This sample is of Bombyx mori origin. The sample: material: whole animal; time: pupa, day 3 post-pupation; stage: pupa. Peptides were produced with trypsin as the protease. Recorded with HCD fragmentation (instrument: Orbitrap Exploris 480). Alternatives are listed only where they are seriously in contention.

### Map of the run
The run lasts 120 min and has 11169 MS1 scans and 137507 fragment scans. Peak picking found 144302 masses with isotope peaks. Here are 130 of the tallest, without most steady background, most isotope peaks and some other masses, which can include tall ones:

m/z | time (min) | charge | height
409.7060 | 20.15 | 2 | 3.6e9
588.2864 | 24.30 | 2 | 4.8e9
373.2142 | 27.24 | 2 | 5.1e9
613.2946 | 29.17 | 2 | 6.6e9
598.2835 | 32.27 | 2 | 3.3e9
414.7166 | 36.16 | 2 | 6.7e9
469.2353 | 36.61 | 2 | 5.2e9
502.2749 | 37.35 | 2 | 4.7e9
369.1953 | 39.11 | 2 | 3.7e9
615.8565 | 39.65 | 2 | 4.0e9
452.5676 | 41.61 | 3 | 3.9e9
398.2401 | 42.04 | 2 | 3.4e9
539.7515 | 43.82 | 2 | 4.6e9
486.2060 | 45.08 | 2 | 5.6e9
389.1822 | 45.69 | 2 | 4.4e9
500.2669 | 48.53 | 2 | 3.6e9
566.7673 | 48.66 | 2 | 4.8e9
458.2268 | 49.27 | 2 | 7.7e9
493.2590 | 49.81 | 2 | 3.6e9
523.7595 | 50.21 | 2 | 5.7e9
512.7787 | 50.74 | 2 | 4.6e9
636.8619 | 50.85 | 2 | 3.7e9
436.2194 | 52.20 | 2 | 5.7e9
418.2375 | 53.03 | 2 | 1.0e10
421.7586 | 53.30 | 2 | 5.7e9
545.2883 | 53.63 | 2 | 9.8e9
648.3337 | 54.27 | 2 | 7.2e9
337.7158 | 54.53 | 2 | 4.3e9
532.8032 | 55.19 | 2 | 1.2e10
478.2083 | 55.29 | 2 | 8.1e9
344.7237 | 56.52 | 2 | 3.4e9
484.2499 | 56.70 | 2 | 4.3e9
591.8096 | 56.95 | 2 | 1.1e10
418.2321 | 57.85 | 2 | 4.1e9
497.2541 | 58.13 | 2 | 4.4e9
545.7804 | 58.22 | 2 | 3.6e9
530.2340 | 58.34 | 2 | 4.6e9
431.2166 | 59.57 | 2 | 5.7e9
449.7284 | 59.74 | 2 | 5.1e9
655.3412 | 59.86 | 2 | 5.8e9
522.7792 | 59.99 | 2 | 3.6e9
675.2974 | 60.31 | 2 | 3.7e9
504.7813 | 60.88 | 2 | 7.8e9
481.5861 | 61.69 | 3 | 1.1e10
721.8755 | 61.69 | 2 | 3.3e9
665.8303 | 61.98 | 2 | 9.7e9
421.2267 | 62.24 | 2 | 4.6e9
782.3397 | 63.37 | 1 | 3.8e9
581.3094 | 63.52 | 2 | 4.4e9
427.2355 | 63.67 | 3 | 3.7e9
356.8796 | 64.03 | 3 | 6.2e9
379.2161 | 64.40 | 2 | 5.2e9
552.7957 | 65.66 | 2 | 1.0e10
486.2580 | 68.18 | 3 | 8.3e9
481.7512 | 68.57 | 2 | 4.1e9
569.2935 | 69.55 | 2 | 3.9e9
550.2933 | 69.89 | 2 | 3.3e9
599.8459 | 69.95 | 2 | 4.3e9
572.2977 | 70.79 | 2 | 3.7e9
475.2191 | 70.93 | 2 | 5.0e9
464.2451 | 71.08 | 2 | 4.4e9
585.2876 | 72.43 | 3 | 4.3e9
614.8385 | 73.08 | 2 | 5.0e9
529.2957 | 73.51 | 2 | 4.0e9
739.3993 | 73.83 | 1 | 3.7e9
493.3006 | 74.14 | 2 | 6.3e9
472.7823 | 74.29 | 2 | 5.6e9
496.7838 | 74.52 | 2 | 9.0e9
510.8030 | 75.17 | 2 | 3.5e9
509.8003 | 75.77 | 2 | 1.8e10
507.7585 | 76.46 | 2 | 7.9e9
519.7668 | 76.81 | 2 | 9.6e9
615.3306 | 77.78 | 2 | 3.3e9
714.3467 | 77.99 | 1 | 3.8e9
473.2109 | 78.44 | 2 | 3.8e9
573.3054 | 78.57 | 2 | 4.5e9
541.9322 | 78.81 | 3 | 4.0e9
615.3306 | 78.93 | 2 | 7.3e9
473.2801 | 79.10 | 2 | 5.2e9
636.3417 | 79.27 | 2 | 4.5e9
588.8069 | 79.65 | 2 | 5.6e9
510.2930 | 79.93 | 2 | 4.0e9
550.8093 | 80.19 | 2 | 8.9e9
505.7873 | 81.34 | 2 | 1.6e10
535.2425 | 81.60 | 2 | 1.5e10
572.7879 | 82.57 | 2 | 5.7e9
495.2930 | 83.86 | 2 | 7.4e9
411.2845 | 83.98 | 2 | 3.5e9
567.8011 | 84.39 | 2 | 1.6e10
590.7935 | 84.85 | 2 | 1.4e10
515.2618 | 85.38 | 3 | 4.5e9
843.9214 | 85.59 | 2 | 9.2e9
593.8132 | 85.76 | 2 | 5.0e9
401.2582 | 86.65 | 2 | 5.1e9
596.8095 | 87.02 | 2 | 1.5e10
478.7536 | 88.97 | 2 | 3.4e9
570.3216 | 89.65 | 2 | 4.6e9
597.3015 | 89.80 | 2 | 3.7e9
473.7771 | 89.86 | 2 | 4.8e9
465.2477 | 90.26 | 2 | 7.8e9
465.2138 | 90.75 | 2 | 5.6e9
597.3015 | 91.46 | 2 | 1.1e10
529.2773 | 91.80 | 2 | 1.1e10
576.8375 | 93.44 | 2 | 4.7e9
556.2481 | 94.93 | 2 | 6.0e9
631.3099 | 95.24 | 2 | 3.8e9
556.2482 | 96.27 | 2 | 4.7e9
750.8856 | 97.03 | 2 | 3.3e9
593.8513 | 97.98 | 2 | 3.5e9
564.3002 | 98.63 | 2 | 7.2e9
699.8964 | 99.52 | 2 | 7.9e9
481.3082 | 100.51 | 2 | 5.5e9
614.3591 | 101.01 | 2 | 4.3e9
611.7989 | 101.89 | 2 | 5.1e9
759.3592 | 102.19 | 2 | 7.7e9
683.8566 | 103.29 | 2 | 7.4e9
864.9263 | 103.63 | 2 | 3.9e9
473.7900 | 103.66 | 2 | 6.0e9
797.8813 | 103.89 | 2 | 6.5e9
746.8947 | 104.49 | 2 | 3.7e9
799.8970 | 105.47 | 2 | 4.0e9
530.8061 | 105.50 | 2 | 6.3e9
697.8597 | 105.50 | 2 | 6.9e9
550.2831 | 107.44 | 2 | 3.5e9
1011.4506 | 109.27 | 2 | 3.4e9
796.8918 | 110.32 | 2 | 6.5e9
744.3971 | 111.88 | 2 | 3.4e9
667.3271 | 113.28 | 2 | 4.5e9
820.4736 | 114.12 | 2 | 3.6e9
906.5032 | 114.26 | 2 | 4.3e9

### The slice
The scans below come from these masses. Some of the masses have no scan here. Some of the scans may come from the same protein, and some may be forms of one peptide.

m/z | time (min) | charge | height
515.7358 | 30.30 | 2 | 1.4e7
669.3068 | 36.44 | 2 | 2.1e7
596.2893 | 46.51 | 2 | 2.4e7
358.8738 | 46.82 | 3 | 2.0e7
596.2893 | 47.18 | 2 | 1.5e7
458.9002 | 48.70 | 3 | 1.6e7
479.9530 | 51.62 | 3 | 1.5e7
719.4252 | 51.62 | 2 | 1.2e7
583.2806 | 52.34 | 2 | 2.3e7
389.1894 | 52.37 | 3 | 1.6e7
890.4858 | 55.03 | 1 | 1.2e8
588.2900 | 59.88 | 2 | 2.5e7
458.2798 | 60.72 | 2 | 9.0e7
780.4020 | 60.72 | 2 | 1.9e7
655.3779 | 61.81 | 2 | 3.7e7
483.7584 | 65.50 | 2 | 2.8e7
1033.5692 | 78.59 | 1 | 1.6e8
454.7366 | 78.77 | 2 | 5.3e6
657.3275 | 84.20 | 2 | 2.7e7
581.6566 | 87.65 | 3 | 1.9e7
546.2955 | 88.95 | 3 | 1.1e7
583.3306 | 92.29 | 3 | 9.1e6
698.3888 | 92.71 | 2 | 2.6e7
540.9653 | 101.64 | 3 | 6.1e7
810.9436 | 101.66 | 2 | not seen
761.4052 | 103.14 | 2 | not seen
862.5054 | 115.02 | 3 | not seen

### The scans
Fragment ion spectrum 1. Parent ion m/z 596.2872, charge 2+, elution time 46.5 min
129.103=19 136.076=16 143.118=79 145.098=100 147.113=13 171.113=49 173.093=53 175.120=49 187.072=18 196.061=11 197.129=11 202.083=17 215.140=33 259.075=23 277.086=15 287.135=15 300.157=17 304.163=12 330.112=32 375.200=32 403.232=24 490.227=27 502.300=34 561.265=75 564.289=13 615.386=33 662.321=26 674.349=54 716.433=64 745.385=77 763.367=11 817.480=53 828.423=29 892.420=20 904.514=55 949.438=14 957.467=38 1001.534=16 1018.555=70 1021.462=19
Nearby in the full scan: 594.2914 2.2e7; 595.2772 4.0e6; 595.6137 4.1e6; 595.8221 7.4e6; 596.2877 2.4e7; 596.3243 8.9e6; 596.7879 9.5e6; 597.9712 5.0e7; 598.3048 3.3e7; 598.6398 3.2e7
Peptide call: AVEM(ox)ALADAER (confident)
Protein: Glutathione synthetase (A0A8R2AMV0)
Annotated peaks: y1 = 175.12; y2 = 304.16; y3 = 375.20; y4 = 490.23; y5 = 561.27; y6 = 674.35; y7 = 745.39; y8 = 892.42; y9 = 1021.46; b2 = 171.11; b3 = 300.16; y2-NH3 = 287.14; y8-CH4SO = 828.42; y9-CH4SO = 957.47; a2 = 143.12; prec-CH4SO^2+ = 564.29
Probable co-eluting peptide: TANSTTLVVER, 2+, precursor 595.82. Ions: b2 = 173.09; y3 = 403.23; y4 = 502.30; y5 = 615.39; y6 = 716.43; y7 = 817.48; y8 = 904.51; y9 = 1018.56

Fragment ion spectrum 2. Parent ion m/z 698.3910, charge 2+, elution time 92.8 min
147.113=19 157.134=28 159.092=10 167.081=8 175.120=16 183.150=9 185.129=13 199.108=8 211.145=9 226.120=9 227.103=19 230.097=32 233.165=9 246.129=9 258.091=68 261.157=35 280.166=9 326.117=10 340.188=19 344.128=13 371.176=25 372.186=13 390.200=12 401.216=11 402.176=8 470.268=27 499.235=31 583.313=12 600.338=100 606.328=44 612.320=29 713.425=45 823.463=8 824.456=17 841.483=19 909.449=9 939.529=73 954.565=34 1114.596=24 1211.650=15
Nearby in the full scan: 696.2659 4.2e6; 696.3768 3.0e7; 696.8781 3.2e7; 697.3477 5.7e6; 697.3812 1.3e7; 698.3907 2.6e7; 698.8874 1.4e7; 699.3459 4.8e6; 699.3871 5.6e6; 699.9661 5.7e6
Peptide call: LAPC(cam)LQLPLENK (confident)
Protein: Glutathione synthetase (A0A8R2AMV0)
Annotated peaks: y1 = 147.11; y2 = 261.16; y3 = 390.20; y5 = 600.34; y6 = 713.43; y7 = 841.48; y8 = 954.57; y9 = 1114.60; y10 = 1211.65; y10^2+ = 606.33; b2 = 185.13; y3-H2O = 372.19; y5-NH3 = 583.31; y7-H2O = 823.46; y7-NH3 = 824.46; a2 = 157.13; internal-LP-CO = 183.15; internal-LP = 211.15; internal-PC(cam)-CO = 230.10; internal-PC(cam) = 258.09; internal-PLE = 340.19; internal-PC(cam)L = 371.18; internal-PC(cam)LQ = 499.24; internal-PC(cam)LQL = 612.32

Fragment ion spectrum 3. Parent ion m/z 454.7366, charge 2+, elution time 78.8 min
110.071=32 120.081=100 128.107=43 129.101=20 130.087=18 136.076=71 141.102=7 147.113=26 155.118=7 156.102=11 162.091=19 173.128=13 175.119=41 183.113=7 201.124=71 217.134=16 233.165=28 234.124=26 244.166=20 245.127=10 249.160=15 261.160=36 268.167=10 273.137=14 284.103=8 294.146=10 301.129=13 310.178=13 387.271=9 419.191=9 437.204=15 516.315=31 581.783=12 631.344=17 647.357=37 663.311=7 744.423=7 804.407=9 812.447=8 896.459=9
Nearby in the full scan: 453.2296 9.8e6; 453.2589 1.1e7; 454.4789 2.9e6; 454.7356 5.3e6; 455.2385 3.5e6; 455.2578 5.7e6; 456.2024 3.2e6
Peptide call: NFMELVR (fairly confident)
Protein: Peptidyl-prolyl cis-trans isomerase (733108, Q1HQ20)
Annotated peaks: y1 = 175.12; y3 = 387.27; y4 = 516.32; y5 = 647.36; a2 = 234.12; immonium F = 120.08

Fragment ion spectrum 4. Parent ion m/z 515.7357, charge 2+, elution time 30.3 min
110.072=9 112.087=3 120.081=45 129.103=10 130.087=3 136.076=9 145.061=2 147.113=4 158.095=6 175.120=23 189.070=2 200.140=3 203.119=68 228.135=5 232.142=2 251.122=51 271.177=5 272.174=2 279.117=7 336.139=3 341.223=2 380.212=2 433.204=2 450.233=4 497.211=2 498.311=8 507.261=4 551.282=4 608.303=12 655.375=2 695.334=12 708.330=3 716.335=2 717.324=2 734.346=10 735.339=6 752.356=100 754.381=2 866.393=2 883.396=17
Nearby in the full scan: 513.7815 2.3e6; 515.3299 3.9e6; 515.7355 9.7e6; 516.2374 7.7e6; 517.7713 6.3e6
Peptide call: FMGSGTSTSR (confident)
Protein: Glutathione synthetase (A0A8R2AMV0)
Annotated peaks: y1 = 175.12; y4 = 450.23; y5 = 551.28; y6 = 608.30; y7 = 695.33; y8 = 752.36; y9 = 883.40; b2 = 279.12; b3 = 336.14; y1-NH3 = 158.10; y4-NH3 = 433.20; y8-H2O = 734.35; a2 = 251.12; internal-GS = 145.06; internal-MG = 189.07; immonium R-NH3 = 112.09; immonium F = 120.08

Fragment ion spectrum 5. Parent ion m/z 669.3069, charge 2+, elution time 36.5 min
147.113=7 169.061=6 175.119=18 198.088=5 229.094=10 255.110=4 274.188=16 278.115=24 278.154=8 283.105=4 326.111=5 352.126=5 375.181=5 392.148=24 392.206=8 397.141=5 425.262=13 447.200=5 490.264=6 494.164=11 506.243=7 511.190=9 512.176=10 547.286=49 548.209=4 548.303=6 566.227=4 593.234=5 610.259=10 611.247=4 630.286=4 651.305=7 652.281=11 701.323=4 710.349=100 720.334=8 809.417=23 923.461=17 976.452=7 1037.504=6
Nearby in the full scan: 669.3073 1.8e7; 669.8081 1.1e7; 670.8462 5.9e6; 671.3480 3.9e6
Peptide call: EGGGNNVYGSEVR (confident)
Protein: Glutathione synthetase (A0A8R2AMV0)
Annotated peaks: y1 = 175.12; y2 = 274.19; y4 = 490.26; y5 = 547.29; y6 = 710.35; y7 = 809.42; y8 = 923.46; y9 = 1037.50; b2-H2O = 169.06; b4-H2O = 283.11; b6-H2O = 511.19; b6-NH3 = 512.18; b7-H2O = 610.26; b7-NH3 = 611.25; internal-NN = 229.09

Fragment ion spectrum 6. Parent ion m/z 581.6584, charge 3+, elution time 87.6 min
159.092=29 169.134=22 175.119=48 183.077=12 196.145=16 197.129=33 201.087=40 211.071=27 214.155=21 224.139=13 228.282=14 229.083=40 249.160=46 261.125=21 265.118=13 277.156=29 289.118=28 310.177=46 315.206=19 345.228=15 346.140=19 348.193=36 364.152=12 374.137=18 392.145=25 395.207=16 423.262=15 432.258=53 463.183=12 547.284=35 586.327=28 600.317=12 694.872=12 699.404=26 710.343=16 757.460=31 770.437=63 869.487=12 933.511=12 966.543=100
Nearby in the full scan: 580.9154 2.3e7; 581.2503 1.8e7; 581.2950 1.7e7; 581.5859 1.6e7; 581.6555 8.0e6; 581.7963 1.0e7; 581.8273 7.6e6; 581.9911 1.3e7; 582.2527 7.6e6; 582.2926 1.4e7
Peptide call: QLILDGHPVAVVYYR (fairly confident)
Protein: Glutathione synthetase (A0A8R2AMV0)
Annotated peaks: y1 = 175.12; y4 = 600.32; y7 = 869.49; y8 = 966.54; y12^2+ = 694.87; b2-H2O = 224.14; a2 = 214.16

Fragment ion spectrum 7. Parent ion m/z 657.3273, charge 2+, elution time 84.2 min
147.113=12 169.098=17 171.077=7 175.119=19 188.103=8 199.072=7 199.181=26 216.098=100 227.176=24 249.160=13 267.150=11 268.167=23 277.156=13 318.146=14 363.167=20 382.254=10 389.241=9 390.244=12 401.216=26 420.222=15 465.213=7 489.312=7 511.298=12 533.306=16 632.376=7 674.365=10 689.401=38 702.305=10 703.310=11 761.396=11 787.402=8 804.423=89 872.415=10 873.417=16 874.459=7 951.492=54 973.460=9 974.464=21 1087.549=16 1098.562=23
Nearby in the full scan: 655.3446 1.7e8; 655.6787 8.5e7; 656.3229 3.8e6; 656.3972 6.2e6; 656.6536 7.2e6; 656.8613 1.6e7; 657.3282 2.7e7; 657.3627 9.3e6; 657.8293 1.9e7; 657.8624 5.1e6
Peptide call: TNFFN(deam)GVISASR (confident)
Protein: Transcription elongation factor (732942, Q1HQ13)
Annotated peaks: y1 = 175.12; y4 = 420.22; y5 = 533.31; y6 = 632.38; y7 = 689.40; y8 = 804.42; y9 = 951.49; y10 = 1098.56; b2 = 216.10; b3 = 363.17; y8-NH3 = 787.40; b2-NH3 = 199.07; a2 = 188.10

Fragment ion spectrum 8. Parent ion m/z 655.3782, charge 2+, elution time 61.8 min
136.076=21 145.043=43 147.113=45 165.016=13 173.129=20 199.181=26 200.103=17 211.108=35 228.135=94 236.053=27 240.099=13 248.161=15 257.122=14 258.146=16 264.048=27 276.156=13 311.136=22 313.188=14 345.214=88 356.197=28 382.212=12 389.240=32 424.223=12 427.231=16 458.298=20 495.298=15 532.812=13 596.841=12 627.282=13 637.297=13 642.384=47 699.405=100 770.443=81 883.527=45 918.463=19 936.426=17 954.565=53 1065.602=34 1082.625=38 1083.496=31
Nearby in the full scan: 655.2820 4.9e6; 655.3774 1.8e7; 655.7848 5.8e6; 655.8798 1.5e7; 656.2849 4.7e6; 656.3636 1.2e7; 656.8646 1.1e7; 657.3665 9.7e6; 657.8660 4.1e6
Peptide call: VQQALAGPGVLEK (confident)
Protein: Glutathione synthetase (A0A8R2AMV0)
Annotated peaks: y1 = 147.11; y2 = 276.16; y3 = 389.24; y6 = 642.38; y7 = 699.41; y8 = 770.44; y9 = 883.53; y10 = 954.57; y11 = 1082.63; b2 = 228.14; b3 = 356.20; b4 = 427.23; y2-H2O = 258.15; y11-NH3 = 1065.60; y11-H2O^2+ = 532.81; y12-H2O^2+ = 596.84; b2-NH3 = 211.11; internal-QA = 200.10; internal-QAL = 313.19

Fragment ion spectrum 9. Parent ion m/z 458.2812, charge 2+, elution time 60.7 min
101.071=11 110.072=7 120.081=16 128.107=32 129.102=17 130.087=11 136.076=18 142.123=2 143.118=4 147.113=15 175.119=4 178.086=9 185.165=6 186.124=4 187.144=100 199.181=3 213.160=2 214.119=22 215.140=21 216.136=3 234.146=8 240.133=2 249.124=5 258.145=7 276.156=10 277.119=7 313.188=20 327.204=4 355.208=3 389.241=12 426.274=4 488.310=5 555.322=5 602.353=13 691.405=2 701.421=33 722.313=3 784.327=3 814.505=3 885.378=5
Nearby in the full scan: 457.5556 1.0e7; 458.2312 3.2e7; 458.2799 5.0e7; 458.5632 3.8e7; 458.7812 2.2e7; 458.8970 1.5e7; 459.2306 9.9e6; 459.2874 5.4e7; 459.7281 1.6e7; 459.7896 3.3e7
Peptide call: TLVNVIEK (confident)
Protein: Glutathione synthetase (A0A8R2AMV0)
Annotated peaks: y1 = 147.11; y2 = 276.16; y3 = 389.24; y4 = 488.31; y5 = 602.35; y6 = 701.42; y7 = 814.51; b2 = 215.14; y1-H2O = 129.10; y1-NH3 = 130.09; y2-H2O = 258.15; a2 = 187.14; internal-LV-CO = 185.17; internal-VN-CO = 186.12; internal-LV = 213.16; internal-VN = 214.12; internal-VNV = 313.19; internal-LVN = 327.20; internal-LVNV = 426.27

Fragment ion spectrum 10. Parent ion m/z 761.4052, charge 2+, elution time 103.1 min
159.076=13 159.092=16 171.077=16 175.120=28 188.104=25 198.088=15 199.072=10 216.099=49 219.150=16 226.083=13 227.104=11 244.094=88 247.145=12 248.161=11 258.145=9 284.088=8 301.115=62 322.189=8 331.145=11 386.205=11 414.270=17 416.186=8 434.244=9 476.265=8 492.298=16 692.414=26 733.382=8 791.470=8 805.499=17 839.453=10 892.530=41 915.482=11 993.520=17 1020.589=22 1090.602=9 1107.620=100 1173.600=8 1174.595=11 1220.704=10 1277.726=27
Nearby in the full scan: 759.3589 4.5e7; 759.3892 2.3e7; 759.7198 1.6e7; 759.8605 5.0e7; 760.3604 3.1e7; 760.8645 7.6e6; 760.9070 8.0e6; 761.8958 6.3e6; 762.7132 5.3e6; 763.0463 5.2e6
Peptide call: NEGISQSLSLGLFR via the M+1 peak (fairly confident)
Protein: Glutathione synthetase (A0A8R2AMV0)
Annotated peaks: y1 = 175.12; y2 = 322.19; y4 = 492.30; y6 = 692.41; y7 = 805.50; y8 = 892.53; y9 = 1020.59; y10 = 1107.62; y11 = 1220.70; y12 = 1277.73; b2 = 244.09; b3 = 301.12; y10-NH3 = 1090.60; b2-H2O = 226.08; b3-NH3 = 284.09; a2 = 216.10; internal-GIS = 258.15; internal-GISQ = 386.21

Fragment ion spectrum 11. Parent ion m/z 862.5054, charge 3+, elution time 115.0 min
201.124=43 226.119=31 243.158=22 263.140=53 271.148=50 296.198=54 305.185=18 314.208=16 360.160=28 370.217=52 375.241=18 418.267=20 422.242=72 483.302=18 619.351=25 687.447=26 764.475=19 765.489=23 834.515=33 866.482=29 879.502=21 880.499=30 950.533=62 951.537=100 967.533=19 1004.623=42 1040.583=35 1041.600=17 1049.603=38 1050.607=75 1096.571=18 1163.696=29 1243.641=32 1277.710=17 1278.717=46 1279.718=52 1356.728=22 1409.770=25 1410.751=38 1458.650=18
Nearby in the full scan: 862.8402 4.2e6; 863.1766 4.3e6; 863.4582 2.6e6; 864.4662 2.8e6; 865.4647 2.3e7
Peptide call: PGAPVPPPLVDLVSELGIFGVIIGTK (fairly confident)
Protein: Glutathione synthetase (A0A8R2AMV0)
Annotated peaks: y3 = 305.19; y4 = 418.27; y7 = 687.45; y8 = 834.52; y10 = 1004.62; b3 = 226.12; b5 = 422.24; b11 = 1040.58; y4-NH3^2+ = 201.12; y15-H2O^2+ = 764.48; internal-PPPLVD = 619.35

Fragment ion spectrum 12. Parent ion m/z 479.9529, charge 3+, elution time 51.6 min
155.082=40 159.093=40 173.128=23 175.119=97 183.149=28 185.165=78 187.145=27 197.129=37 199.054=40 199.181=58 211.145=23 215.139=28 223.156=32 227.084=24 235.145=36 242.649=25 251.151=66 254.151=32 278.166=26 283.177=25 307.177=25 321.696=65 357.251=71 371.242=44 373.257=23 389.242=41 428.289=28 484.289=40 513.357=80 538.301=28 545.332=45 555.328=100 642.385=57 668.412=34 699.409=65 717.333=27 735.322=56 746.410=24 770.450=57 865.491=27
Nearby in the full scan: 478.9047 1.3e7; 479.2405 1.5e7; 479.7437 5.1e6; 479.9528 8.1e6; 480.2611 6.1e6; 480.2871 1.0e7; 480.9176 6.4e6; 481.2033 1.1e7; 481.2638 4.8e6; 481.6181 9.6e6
Compared with scan 8, the neutral mass is about 128.10 Da heavier. Recurring here: that scan's y3, y6, y7 and y8. Moved by the same mass: scan 8's b3 to 484.29 (b4 here), b4 to 555.33 (b5 here).
Peptide call: KVQQALAGPGVLEK (confident)
Protein: Glutathione synthetase (A0A8R2AMV0)
Annotated peaks: y3 = 389.24; y5 = 545.33; y6 = 642.39; y6^2+ = 321.70; y7 = 699.41; y8 = 770.45; b4 = 484.29; b4^2+ = 242.65; b5 = 555.33; b5^2+ = 278.17; b6 = 668.41; b2-NH3 = 211.15; b5-NH3 = 538.30; internal-PGV = 254.15

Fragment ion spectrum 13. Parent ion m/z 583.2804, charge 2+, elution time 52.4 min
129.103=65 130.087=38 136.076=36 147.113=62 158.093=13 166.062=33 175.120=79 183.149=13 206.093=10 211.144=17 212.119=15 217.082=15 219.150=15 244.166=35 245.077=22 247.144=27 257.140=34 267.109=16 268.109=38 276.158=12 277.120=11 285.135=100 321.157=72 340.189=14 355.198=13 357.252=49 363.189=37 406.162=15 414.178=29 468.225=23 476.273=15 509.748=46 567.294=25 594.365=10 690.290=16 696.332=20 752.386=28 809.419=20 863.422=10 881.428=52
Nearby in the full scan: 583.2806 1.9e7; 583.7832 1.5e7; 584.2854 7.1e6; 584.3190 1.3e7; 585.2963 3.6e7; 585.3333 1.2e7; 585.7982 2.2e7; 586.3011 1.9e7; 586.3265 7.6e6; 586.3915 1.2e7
Peptide call: FHEFEISEK (confident)
Protein: Glutathione synthetase (A0A8R2AMV0)
Annotated peaks: y1 = 147.11; y2 = 276.16; y3 = 363.19; y4 = 476.27; y6 = 752.39; y7 = 881.43; y8^2+ = 509.75; b2 = 285.14; b3 = 414.18; b5 = 690.29; y1-H2O = 129.10; y1-NH3 = 130.09; y7-H2O = 863.42; a2 = 257.14; internal-EFE = 406.16

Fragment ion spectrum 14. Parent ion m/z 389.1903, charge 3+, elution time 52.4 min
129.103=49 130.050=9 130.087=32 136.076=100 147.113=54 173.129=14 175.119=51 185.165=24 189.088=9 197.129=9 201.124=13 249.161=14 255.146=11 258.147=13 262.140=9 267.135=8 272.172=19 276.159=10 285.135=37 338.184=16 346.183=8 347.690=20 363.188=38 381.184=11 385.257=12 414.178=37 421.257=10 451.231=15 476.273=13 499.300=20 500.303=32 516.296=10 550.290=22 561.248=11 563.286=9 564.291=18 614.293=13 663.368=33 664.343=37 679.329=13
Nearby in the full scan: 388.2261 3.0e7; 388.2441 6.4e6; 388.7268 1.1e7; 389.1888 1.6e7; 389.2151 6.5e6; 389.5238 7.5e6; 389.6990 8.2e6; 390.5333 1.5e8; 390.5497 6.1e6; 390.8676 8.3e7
The same neutral mass as scan 13, at another charge and at about the same time. Shared peaks include scan 13's b2, b3, y1, y2, y3 and y4.
Peptide call: FHEFEISEK (confident)
Protein: Glutathione synthetase (A0A8R2AMV0)
Annotated peaks: y1 = 147.11; y2 = 276.16; y3 = 363.19; y4 = 476.27; b2 = 285.14; b3 = 414.18; b4 = 561.25; y1-H2O = 129.10; y1-NH3 = 130.09; y2-H2O = 258.15

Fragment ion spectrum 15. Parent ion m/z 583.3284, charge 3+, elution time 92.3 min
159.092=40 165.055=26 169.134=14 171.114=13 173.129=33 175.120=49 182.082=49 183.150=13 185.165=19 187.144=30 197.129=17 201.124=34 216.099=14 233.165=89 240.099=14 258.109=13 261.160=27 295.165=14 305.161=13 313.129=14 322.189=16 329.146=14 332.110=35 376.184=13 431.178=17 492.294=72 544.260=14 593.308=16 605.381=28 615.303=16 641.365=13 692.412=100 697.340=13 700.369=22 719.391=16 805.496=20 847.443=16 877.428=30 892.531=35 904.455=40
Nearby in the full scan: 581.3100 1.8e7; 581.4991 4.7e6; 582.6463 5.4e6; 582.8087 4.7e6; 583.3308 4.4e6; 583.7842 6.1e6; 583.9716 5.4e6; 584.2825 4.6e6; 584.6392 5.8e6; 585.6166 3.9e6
Peptide call: VKNEGISQSLSLGLFR (confident)
Protein: Glutathione synthetase (A0A8R2AMV0)
Annotated peaks: y1 = 175.12; y2 = 322.19; y4 = 492.29; y5 = 605.38; y6 = 692.41; y7 = 805.50; y8 = 892.53; b6 = 641.37; y2-NH3 = 305.16

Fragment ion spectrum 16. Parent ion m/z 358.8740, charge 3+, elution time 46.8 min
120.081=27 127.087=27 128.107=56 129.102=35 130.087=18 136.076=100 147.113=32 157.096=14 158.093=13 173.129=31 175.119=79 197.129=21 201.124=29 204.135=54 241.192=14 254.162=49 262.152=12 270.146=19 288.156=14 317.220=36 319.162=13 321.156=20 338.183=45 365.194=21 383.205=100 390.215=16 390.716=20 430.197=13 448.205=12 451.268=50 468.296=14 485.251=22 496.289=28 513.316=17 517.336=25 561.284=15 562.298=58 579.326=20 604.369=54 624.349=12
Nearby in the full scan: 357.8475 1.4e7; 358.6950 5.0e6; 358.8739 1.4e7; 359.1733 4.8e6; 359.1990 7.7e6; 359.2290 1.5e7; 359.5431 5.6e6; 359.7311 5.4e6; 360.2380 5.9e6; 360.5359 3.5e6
Peptide call: RPEIQIYR (confident)
Protein: Glutathione synthetase (A0A8R2AMV0)
Annotated peaks: y1 = 175.12; y2 = 338.18; y3 = 451.27; y4 = 579.33; b2 = 254.16; b3 = 383.21; b4 = 496.29; b5 = 624.35; y1-NH3 = 158.09; y2-NH3 = 321.16; y4-NH3 = 562.30; b3-H2O = 365.19; a4 = 468.30; immonium Y = 136.08

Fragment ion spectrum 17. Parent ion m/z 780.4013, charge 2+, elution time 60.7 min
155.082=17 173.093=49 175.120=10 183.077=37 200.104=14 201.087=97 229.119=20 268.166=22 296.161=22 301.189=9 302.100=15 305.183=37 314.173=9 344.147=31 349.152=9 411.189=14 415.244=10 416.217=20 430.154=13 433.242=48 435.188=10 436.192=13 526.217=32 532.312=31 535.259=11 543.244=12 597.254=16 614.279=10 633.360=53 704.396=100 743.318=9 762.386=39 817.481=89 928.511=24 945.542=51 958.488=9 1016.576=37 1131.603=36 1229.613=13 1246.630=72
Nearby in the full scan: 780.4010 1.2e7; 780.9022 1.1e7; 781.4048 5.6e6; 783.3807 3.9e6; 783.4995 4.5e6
Peptide call: EAIDDAQLATVQGTK (confident)
Protein: Transcription elongation factor (732942, Q1HQ13)
Annotated peaks: y3 = 305.18; y4 = 433.24; y5 = 532.31; y6 = 633.36; y7 = 704.40; y8 = 817.48; y9 = 945.54; y10 = 1016.58; y11 = 1131.60; y12 = 1246.63; b2 = 201.09; b3 = 314.17; b7 = 743.32; y4-NH3 = 416.22; y9-NH3 = 928.51; y12-NH3 = 1229.61; b2-H2O = 183.08; b3-H2O = 296.16; b4-H2O = 411.19; b5-H2O = 526.22; b6-H2O = 597.25; a2 = 173.09; internal-AQ = 200.10; internal-ID = 229.12; internal-DDA = 302.10; internal-IDD = 344.15

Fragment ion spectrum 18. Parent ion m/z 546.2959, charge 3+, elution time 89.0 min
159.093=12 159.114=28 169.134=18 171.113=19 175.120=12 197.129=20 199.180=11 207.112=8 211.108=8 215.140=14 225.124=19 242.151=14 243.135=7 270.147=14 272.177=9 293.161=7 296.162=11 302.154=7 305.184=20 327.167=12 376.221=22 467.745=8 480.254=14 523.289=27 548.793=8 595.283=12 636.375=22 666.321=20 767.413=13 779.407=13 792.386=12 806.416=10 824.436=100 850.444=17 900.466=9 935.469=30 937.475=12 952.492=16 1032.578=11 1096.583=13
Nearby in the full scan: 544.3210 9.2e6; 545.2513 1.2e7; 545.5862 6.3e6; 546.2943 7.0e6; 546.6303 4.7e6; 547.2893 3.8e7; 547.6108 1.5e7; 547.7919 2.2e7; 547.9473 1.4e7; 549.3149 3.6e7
Peptide call: AVELQPVLNELM(ox)HK (tentative)
Protein: Glutathione synthetase (A0A8R2AMV0), if the peptide is right
Annotated peaks: y7 = 900.47; y9 = 1096.58; y9^2+ = 548.79; b2 = 171.11; y9-CH4SO = 1032.58; b5-H2O = 523.29

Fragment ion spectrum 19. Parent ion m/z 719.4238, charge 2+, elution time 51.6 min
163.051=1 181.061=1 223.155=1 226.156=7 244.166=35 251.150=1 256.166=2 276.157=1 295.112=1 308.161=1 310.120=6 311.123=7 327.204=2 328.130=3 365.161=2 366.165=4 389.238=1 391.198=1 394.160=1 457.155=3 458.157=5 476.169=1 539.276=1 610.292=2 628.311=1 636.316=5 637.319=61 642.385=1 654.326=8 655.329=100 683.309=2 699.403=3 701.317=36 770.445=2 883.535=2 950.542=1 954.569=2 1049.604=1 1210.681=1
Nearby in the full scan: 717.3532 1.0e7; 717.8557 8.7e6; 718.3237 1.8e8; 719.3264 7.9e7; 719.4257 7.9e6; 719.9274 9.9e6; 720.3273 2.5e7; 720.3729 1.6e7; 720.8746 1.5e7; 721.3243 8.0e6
The same neutral mass as scan 12, in a different charge state and at about the same time. The peaks in common include that scan's y3, y6, y7 and y8.
Peptide call: KVQQALAGPGVLEK (fairly confident)
Protein: Glutathione synthetase (A0A8R2AMV0)
Annotated peaks: y2 = 276.16; y3 = 389.24; y6 = 642.39; y7 = 699.40; y8 = 770.45; y9 = 883.54; y10 = 954.57; y12 = 1210.68; b10 = 950.54; b11 = 1049.60

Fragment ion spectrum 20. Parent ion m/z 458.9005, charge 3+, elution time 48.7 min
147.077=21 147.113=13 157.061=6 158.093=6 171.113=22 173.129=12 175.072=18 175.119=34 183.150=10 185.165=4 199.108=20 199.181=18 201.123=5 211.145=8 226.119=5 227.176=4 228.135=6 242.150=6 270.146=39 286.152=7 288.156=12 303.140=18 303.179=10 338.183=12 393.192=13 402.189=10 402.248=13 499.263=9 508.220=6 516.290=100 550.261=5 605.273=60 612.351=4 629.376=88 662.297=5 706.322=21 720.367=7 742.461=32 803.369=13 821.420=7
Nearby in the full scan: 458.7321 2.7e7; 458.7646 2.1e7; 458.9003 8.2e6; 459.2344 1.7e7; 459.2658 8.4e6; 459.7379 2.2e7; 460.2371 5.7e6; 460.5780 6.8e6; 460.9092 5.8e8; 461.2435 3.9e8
Peptide call: C(cam)PSIHYQLAGTK (tentative)
Protein: Glutathione synthetase (A0A8R2AMV0), if the peptide is right
Annotated peaks: y1 = 147.11; y3-NH3 = 288.16
Probable co-eluting peptide: SSLINVQR, 2+, precursor 458.76. Ions: b2 = 175.07; y1 = 175.12; y2 = 303.18; y3 = 402.25; y4 = 516.29; y5 = 629.38; y6 = 742.46

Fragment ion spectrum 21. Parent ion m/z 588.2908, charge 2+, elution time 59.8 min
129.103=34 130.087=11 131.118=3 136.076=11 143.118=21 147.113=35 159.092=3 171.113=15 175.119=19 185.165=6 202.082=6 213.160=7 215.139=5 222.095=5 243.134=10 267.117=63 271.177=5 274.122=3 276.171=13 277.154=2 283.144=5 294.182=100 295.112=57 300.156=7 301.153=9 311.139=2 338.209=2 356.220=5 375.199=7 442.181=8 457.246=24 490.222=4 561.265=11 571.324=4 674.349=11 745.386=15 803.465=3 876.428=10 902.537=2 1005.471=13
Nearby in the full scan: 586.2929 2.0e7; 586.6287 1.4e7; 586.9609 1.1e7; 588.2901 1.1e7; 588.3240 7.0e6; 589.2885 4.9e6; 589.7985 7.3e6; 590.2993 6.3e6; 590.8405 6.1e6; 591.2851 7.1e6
Against scan 1, this peptide measures about 15.99 Da lighter. Shared peaks include scan 1's b2, b3, y1, y3, y4, y5, y6 and y7. Moved by the same mass: scan 1's y8 to 876.43, y9 to 1005.47.
Peptide call: AVEMALADAER (confident)
Protein: Glutathione synthetase (A0A8R2AMV0)
Annotated peaks: y1 = 175.12; y3 = 375.20; y4 = 490.22; y5 = 561.27; y6 = 674.35; y7 = 745.39; y8 = 876.43; y9 = 1005.47; b2 = 171.11; b3 = 300.16; a2 = 143.12

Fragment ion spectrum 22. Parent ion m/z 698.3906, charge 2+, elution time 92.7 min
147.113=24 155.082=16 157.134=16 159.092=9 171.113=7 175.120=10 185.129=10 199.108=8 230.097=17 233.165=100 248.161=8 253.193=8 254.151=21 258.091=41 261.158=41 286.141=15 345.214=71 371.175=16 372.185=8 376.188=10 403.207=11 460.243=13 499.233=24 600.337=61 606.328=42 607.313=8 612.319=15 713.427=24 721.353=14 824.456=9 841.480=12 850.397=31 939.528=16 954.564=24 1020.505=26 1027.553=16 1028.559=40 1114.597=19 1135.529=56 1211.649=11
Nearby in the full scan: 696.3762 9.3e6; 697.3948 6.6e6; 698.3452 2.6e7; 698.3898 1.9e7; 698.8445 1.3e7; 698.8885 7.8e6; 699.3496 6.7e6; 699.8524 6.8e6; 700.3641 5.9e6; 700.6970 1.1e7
Same precursor as scan 2 and at about the same time. Shared peaks include scan 2's y2, y5, y6, y7, y8, y9, y10 and y10^2+.
Peptide call: LAPC(cam)LQLPLENK (confident)
Protein: Glutathione synthetase (A0A8R2AMV0)
Annotated peaks: y1 = 147.11; y2 = 261.16; y5 = 600.34; y6 = 713.43; y7 = 841.48; y8 = 954.56; y9 = 1114.60; y10 = 1211.65; y10^2+ = 606.33; b2 = 185.13; y3-H2O = 372.19; y7-NH3 = 824.46; a2 = 157.13; internal-PC(cam)L = 371.18; internal-PC(cam)LQ = 499.23; internal-PC(cam)LQL = 612.32

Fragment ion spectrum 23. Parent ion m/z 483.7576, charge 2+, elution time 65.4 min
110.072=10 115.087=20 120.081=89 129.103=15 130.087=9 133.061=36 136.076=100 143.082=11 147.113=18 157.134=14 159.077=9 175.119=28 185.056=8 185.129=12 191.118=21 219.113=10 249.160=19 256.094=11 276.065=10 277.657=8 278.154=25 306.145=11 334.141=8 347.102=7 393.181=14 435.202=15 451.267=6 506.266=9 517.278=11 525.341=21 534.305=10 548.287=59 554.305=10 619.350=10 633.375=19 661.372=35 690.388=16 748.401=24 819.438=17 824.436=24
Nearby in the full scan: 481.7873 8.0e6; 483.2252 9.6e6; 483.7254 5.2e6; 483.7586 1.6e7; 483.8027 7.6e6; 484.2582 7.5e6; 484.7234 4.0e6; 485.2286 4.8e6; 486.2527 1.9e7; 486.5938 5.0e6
Peptide call: AAYILMER (confident)
Protein: Glutathione synthetase (A0A8R2AMV0)
Annotated peaks: y1 = 175.12; y3 = 435.20; y4 = 548.29; y5 = 661.37; y6 = 824.44; b2 = 143.08; b3 = 306.15; a2 = 115.09; a3 = 278.15; immonium Y = 136.08
Probable co-eluting peptide: DC(cam)ALIDMK, 2+, precursor 483.23. Ions: y1 = 147.11; b2 = 276.07; b3 = 347.10; y3 = 393.18; y4 = 506.27; y5 = 619.35; y6 = 690.39

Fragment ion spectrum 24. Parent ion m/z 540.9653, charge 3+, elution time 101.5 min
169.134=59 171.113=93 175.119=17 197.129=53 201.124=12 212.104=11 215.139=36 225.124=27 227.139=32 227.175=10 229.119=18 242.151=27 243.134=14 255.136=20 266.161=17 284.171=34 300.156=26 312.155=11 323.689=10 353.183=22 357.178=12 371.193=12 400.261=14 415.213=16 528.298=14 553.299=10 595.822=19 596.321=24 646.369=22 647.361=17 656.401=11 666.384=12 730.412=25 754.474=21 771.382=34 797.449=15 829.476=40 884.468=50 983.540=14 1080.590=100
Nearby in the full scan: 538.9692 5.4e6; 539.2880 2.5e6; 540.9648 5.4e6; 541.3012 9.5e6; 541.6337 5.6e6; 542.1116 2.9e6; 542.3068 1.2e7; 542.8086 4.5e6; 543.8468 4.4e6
Peptide call: AVELQPVLNELMHK (confident)
Protein: Glutathione synthetase (A0A8R2AMV0)
Annotated peaks: y2 = 284.17; y3 = 415.21; y4 = 528.30; y6 = 771.38; y7 = 884.47; y8 = 983.54; y9 = 1080.59; b2 = 171.11; b3 = 300.16; y2-H2O = 266.16; y10-H2O^2+ = 595.82; internal-PV-CO = 169.13; internal-PV = 197.13; internal-VE-CO = 201.12; internal-EL-CO = 215.14; internal-EL-H2O = 225.12; internal-VE = 229.12; internal-LQ = 242.15; internal-EL = 243.13; internal-ELQ-H2O = 353.18; internal-LNE = 357.18; internal-ELQ = 371.19; internal-PVLNE = 553.30; internal-PVLNEL = 666.38; y10-H2O^2+ 13C = 596.32

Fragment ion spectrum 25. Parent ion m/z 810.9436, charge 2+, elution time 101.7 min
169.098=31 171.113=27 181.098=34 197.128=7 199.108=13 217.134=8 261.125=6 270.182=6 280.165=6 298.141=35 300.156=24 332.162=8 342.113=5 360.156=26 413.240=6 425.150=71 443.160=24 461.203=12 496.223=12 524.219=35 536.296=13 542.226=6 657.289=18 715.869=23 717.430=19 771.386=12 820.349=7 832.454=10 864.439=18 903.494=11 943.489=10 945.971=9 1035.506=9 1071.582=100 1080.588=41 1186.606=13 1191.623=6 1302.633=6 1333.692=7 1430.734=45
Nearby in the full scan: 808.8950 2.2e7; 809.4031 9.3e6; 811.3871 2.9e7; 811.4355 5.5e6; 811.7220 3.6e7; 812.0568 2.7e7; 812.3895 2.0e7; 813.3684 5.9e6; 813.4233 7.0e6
The same neutral mass as scan 24, at another charge and at about the same time. Shared peaks include scan 24's b2, b3, y6 and y9.
Peptide call: AVELQPVLNELMHK (fairly confident)
Protein: Glutathione synthetase (A0A8R2AMV0)
Annotated peaks: y6 = 771.39; y9 = 1080.59; b2 = 171.11; b3 = 300.16; b4 = 413.24; y10-NH3 = 1191.62

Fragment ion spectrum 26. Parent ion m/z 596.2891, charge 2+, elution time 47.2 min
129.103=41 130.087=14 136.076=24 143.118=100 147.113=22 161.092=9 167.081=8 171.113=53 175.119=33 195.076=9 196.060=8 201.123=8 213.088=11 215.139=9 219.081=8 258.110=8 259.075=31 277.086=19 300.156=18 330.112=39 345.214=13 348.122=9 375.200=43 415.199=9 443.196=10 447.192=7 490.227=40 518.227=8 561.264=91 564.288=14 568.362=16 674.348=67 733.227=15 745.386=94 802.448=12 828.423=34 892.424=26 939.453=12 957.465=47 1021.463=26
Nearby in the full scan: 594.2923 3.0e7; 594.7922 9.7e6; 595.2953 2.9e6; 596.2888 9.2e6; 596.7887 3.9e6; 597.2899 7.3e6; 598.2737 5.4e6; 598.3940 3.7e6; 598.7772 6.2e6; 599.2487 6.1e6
The same precursor as scan 1. Shared peaks include that scan's y1, y3, y4, y5, y6, y7, y8 and y9.
Peptide call: AVEM(ox)ALADAER (confident)
Protein: Glutathione synthetase (A0A8R2AMV0)
Annotated peaks: y1 = 175.12; y3 = 375.20; y4 = 490.23; y5 = 561.26; y6 = 674.35; y7 = 745.39; y8 = 892.42; y9 = 1021.46; b2 = 171.11; b3 = 300.16; b4 = 447.19; b5 = 518.23; y8-CH4SO = 828.42; y9-CH4SO = 957.47; a2 = 143.12; prec-CH4SO^2+ = 564.29; internal-M(ox)A = 219.08; internal-ADA = 258.11; internal-EM(ox)-H2O = 259.08; internal-EM(ox) = 277.09; internal-EM(ox)A-H2O = 330.11; internal-EM(ox)A = 348.12

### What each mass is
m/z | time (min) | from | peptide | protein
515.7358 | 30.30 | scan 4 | FMGSGTSTSR | Glutathione synthetase (A0A8R2AMV0)
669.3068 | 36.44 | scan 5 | EGGGNNVYGSEVR | Glutathione synthetase (A0A8R2AMV0)
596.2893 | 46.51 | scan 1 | AVEM(ox)ALADAER | Glutathione synthetase (A0A8R2AMV0)
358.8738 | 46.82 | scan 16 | RPEIQIYR | Glutathione synthetase (A0A8R2AMV0)
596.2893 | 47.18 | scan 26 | AVEM(ox)ALADAER | Glutathione synthetase (A0A8R2AMV0)
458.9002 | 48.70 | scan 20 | C(cam)PSIHYQLAGTK (uncertain) | Glutathione synthetase (A0A8R2AMV0), if the peptide is right
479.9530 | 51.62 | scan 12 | KVQQALAGPGVLEK | Glutathione synthetase (A0A8R2AMV0)
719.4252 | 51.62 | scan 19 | KVQQALAGPGVLEK | Glutathione synthetase (A0A8R2AMV0)
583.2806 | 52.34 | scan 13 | FHEFEISEK | Glutathione synthetase (A0A8R2AMV0)
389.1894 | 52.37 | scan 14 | FHEFEISEK | Glutathione synthetase (A0A8R2AMV0)
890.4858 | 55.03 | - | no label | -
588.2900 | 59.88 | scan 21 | AVEMALADAER | Glutathione synthetase (A0A8R2AMV0)
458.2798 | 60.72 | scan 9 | TLVNVIEK | Glutathione synthetase (A0A8R2AMV0)
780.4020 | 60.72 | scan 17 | EAIDDAQLATVQGTK | Transcription elongation factor (Q1HQ13)
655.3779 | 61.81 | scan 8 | VQQALAGPGVLEK | Glutathione synthetase (A0A8R2AMV0)
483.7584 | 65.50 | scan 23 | AAYILMER | Glutathione synthetase (A0A8R2AMV0)
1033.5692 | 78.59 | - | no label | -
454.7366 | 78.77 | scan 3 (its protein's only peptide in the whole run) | NFMELVR | Peptidyl-prolyl cis-trans isomerase (Q1HQ20) (rests on one peptide)
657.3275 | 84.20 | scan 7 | TNFFN(deam)GVISASR | Transcription elongation factor (Q1HQ13)
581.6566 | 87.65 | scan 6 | QLILDGHPVAVVYYR | Glutathione synthetase (A0A8R2AMV0)
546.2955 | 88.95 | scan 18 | AVELQPVLNELM(ox)HK (uncertain) | Glutathione synthetase (A0A8R2AMV0), if the peptide is right
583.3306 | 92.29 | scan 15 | VKNEGISQSLSLGLFR | Glutathione synthetase (A0A8R2AMV0)
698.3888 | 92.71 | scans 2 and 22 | LAPC(cam)LQLPLENK | Glutathione synthetase (A0A8R2AMV0)
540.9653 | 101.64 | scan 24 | AVELQPVLNELMHK | Glutathione synthetase (A0A8R2AMV0)
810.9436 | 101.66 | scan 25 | AVELQPVLNELMHK | Glutathione synthetase (A0A8R2AMV0)
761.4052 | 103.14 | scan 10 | NEGISQSLSLGLFR via the M+1 peak | Glutathione synthetase (A0A8R2AMV0)
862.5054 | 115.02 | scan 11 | PGAPVPPPLVDLVSELGIFGVIIGTK | Glutathione synthetase (A0A8R2AMV0)

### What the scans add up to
- Scans 1, 2, 4, 5, 6, 8, 9, 10, 11, 12, 13, 14, 15, 16, 19, 21, 22, 23, 24, 25 and 26: 15 peptides of Glutathione synthetase (A0A8R2AMV0). These scans cover residues 6-25, 68-81, 113-128, 223-239, 256-270, 310-333, 353-363, 371-383, 396-403 and 416-441 of its 481 residues. Scans 18 and 20 may belong here too.
- Scans 7 and 17: 2 peptides of Transcription elongation factor (732942, Q1HQ13). These scans cover residues 195-206 and 230-244 of its 288 residues.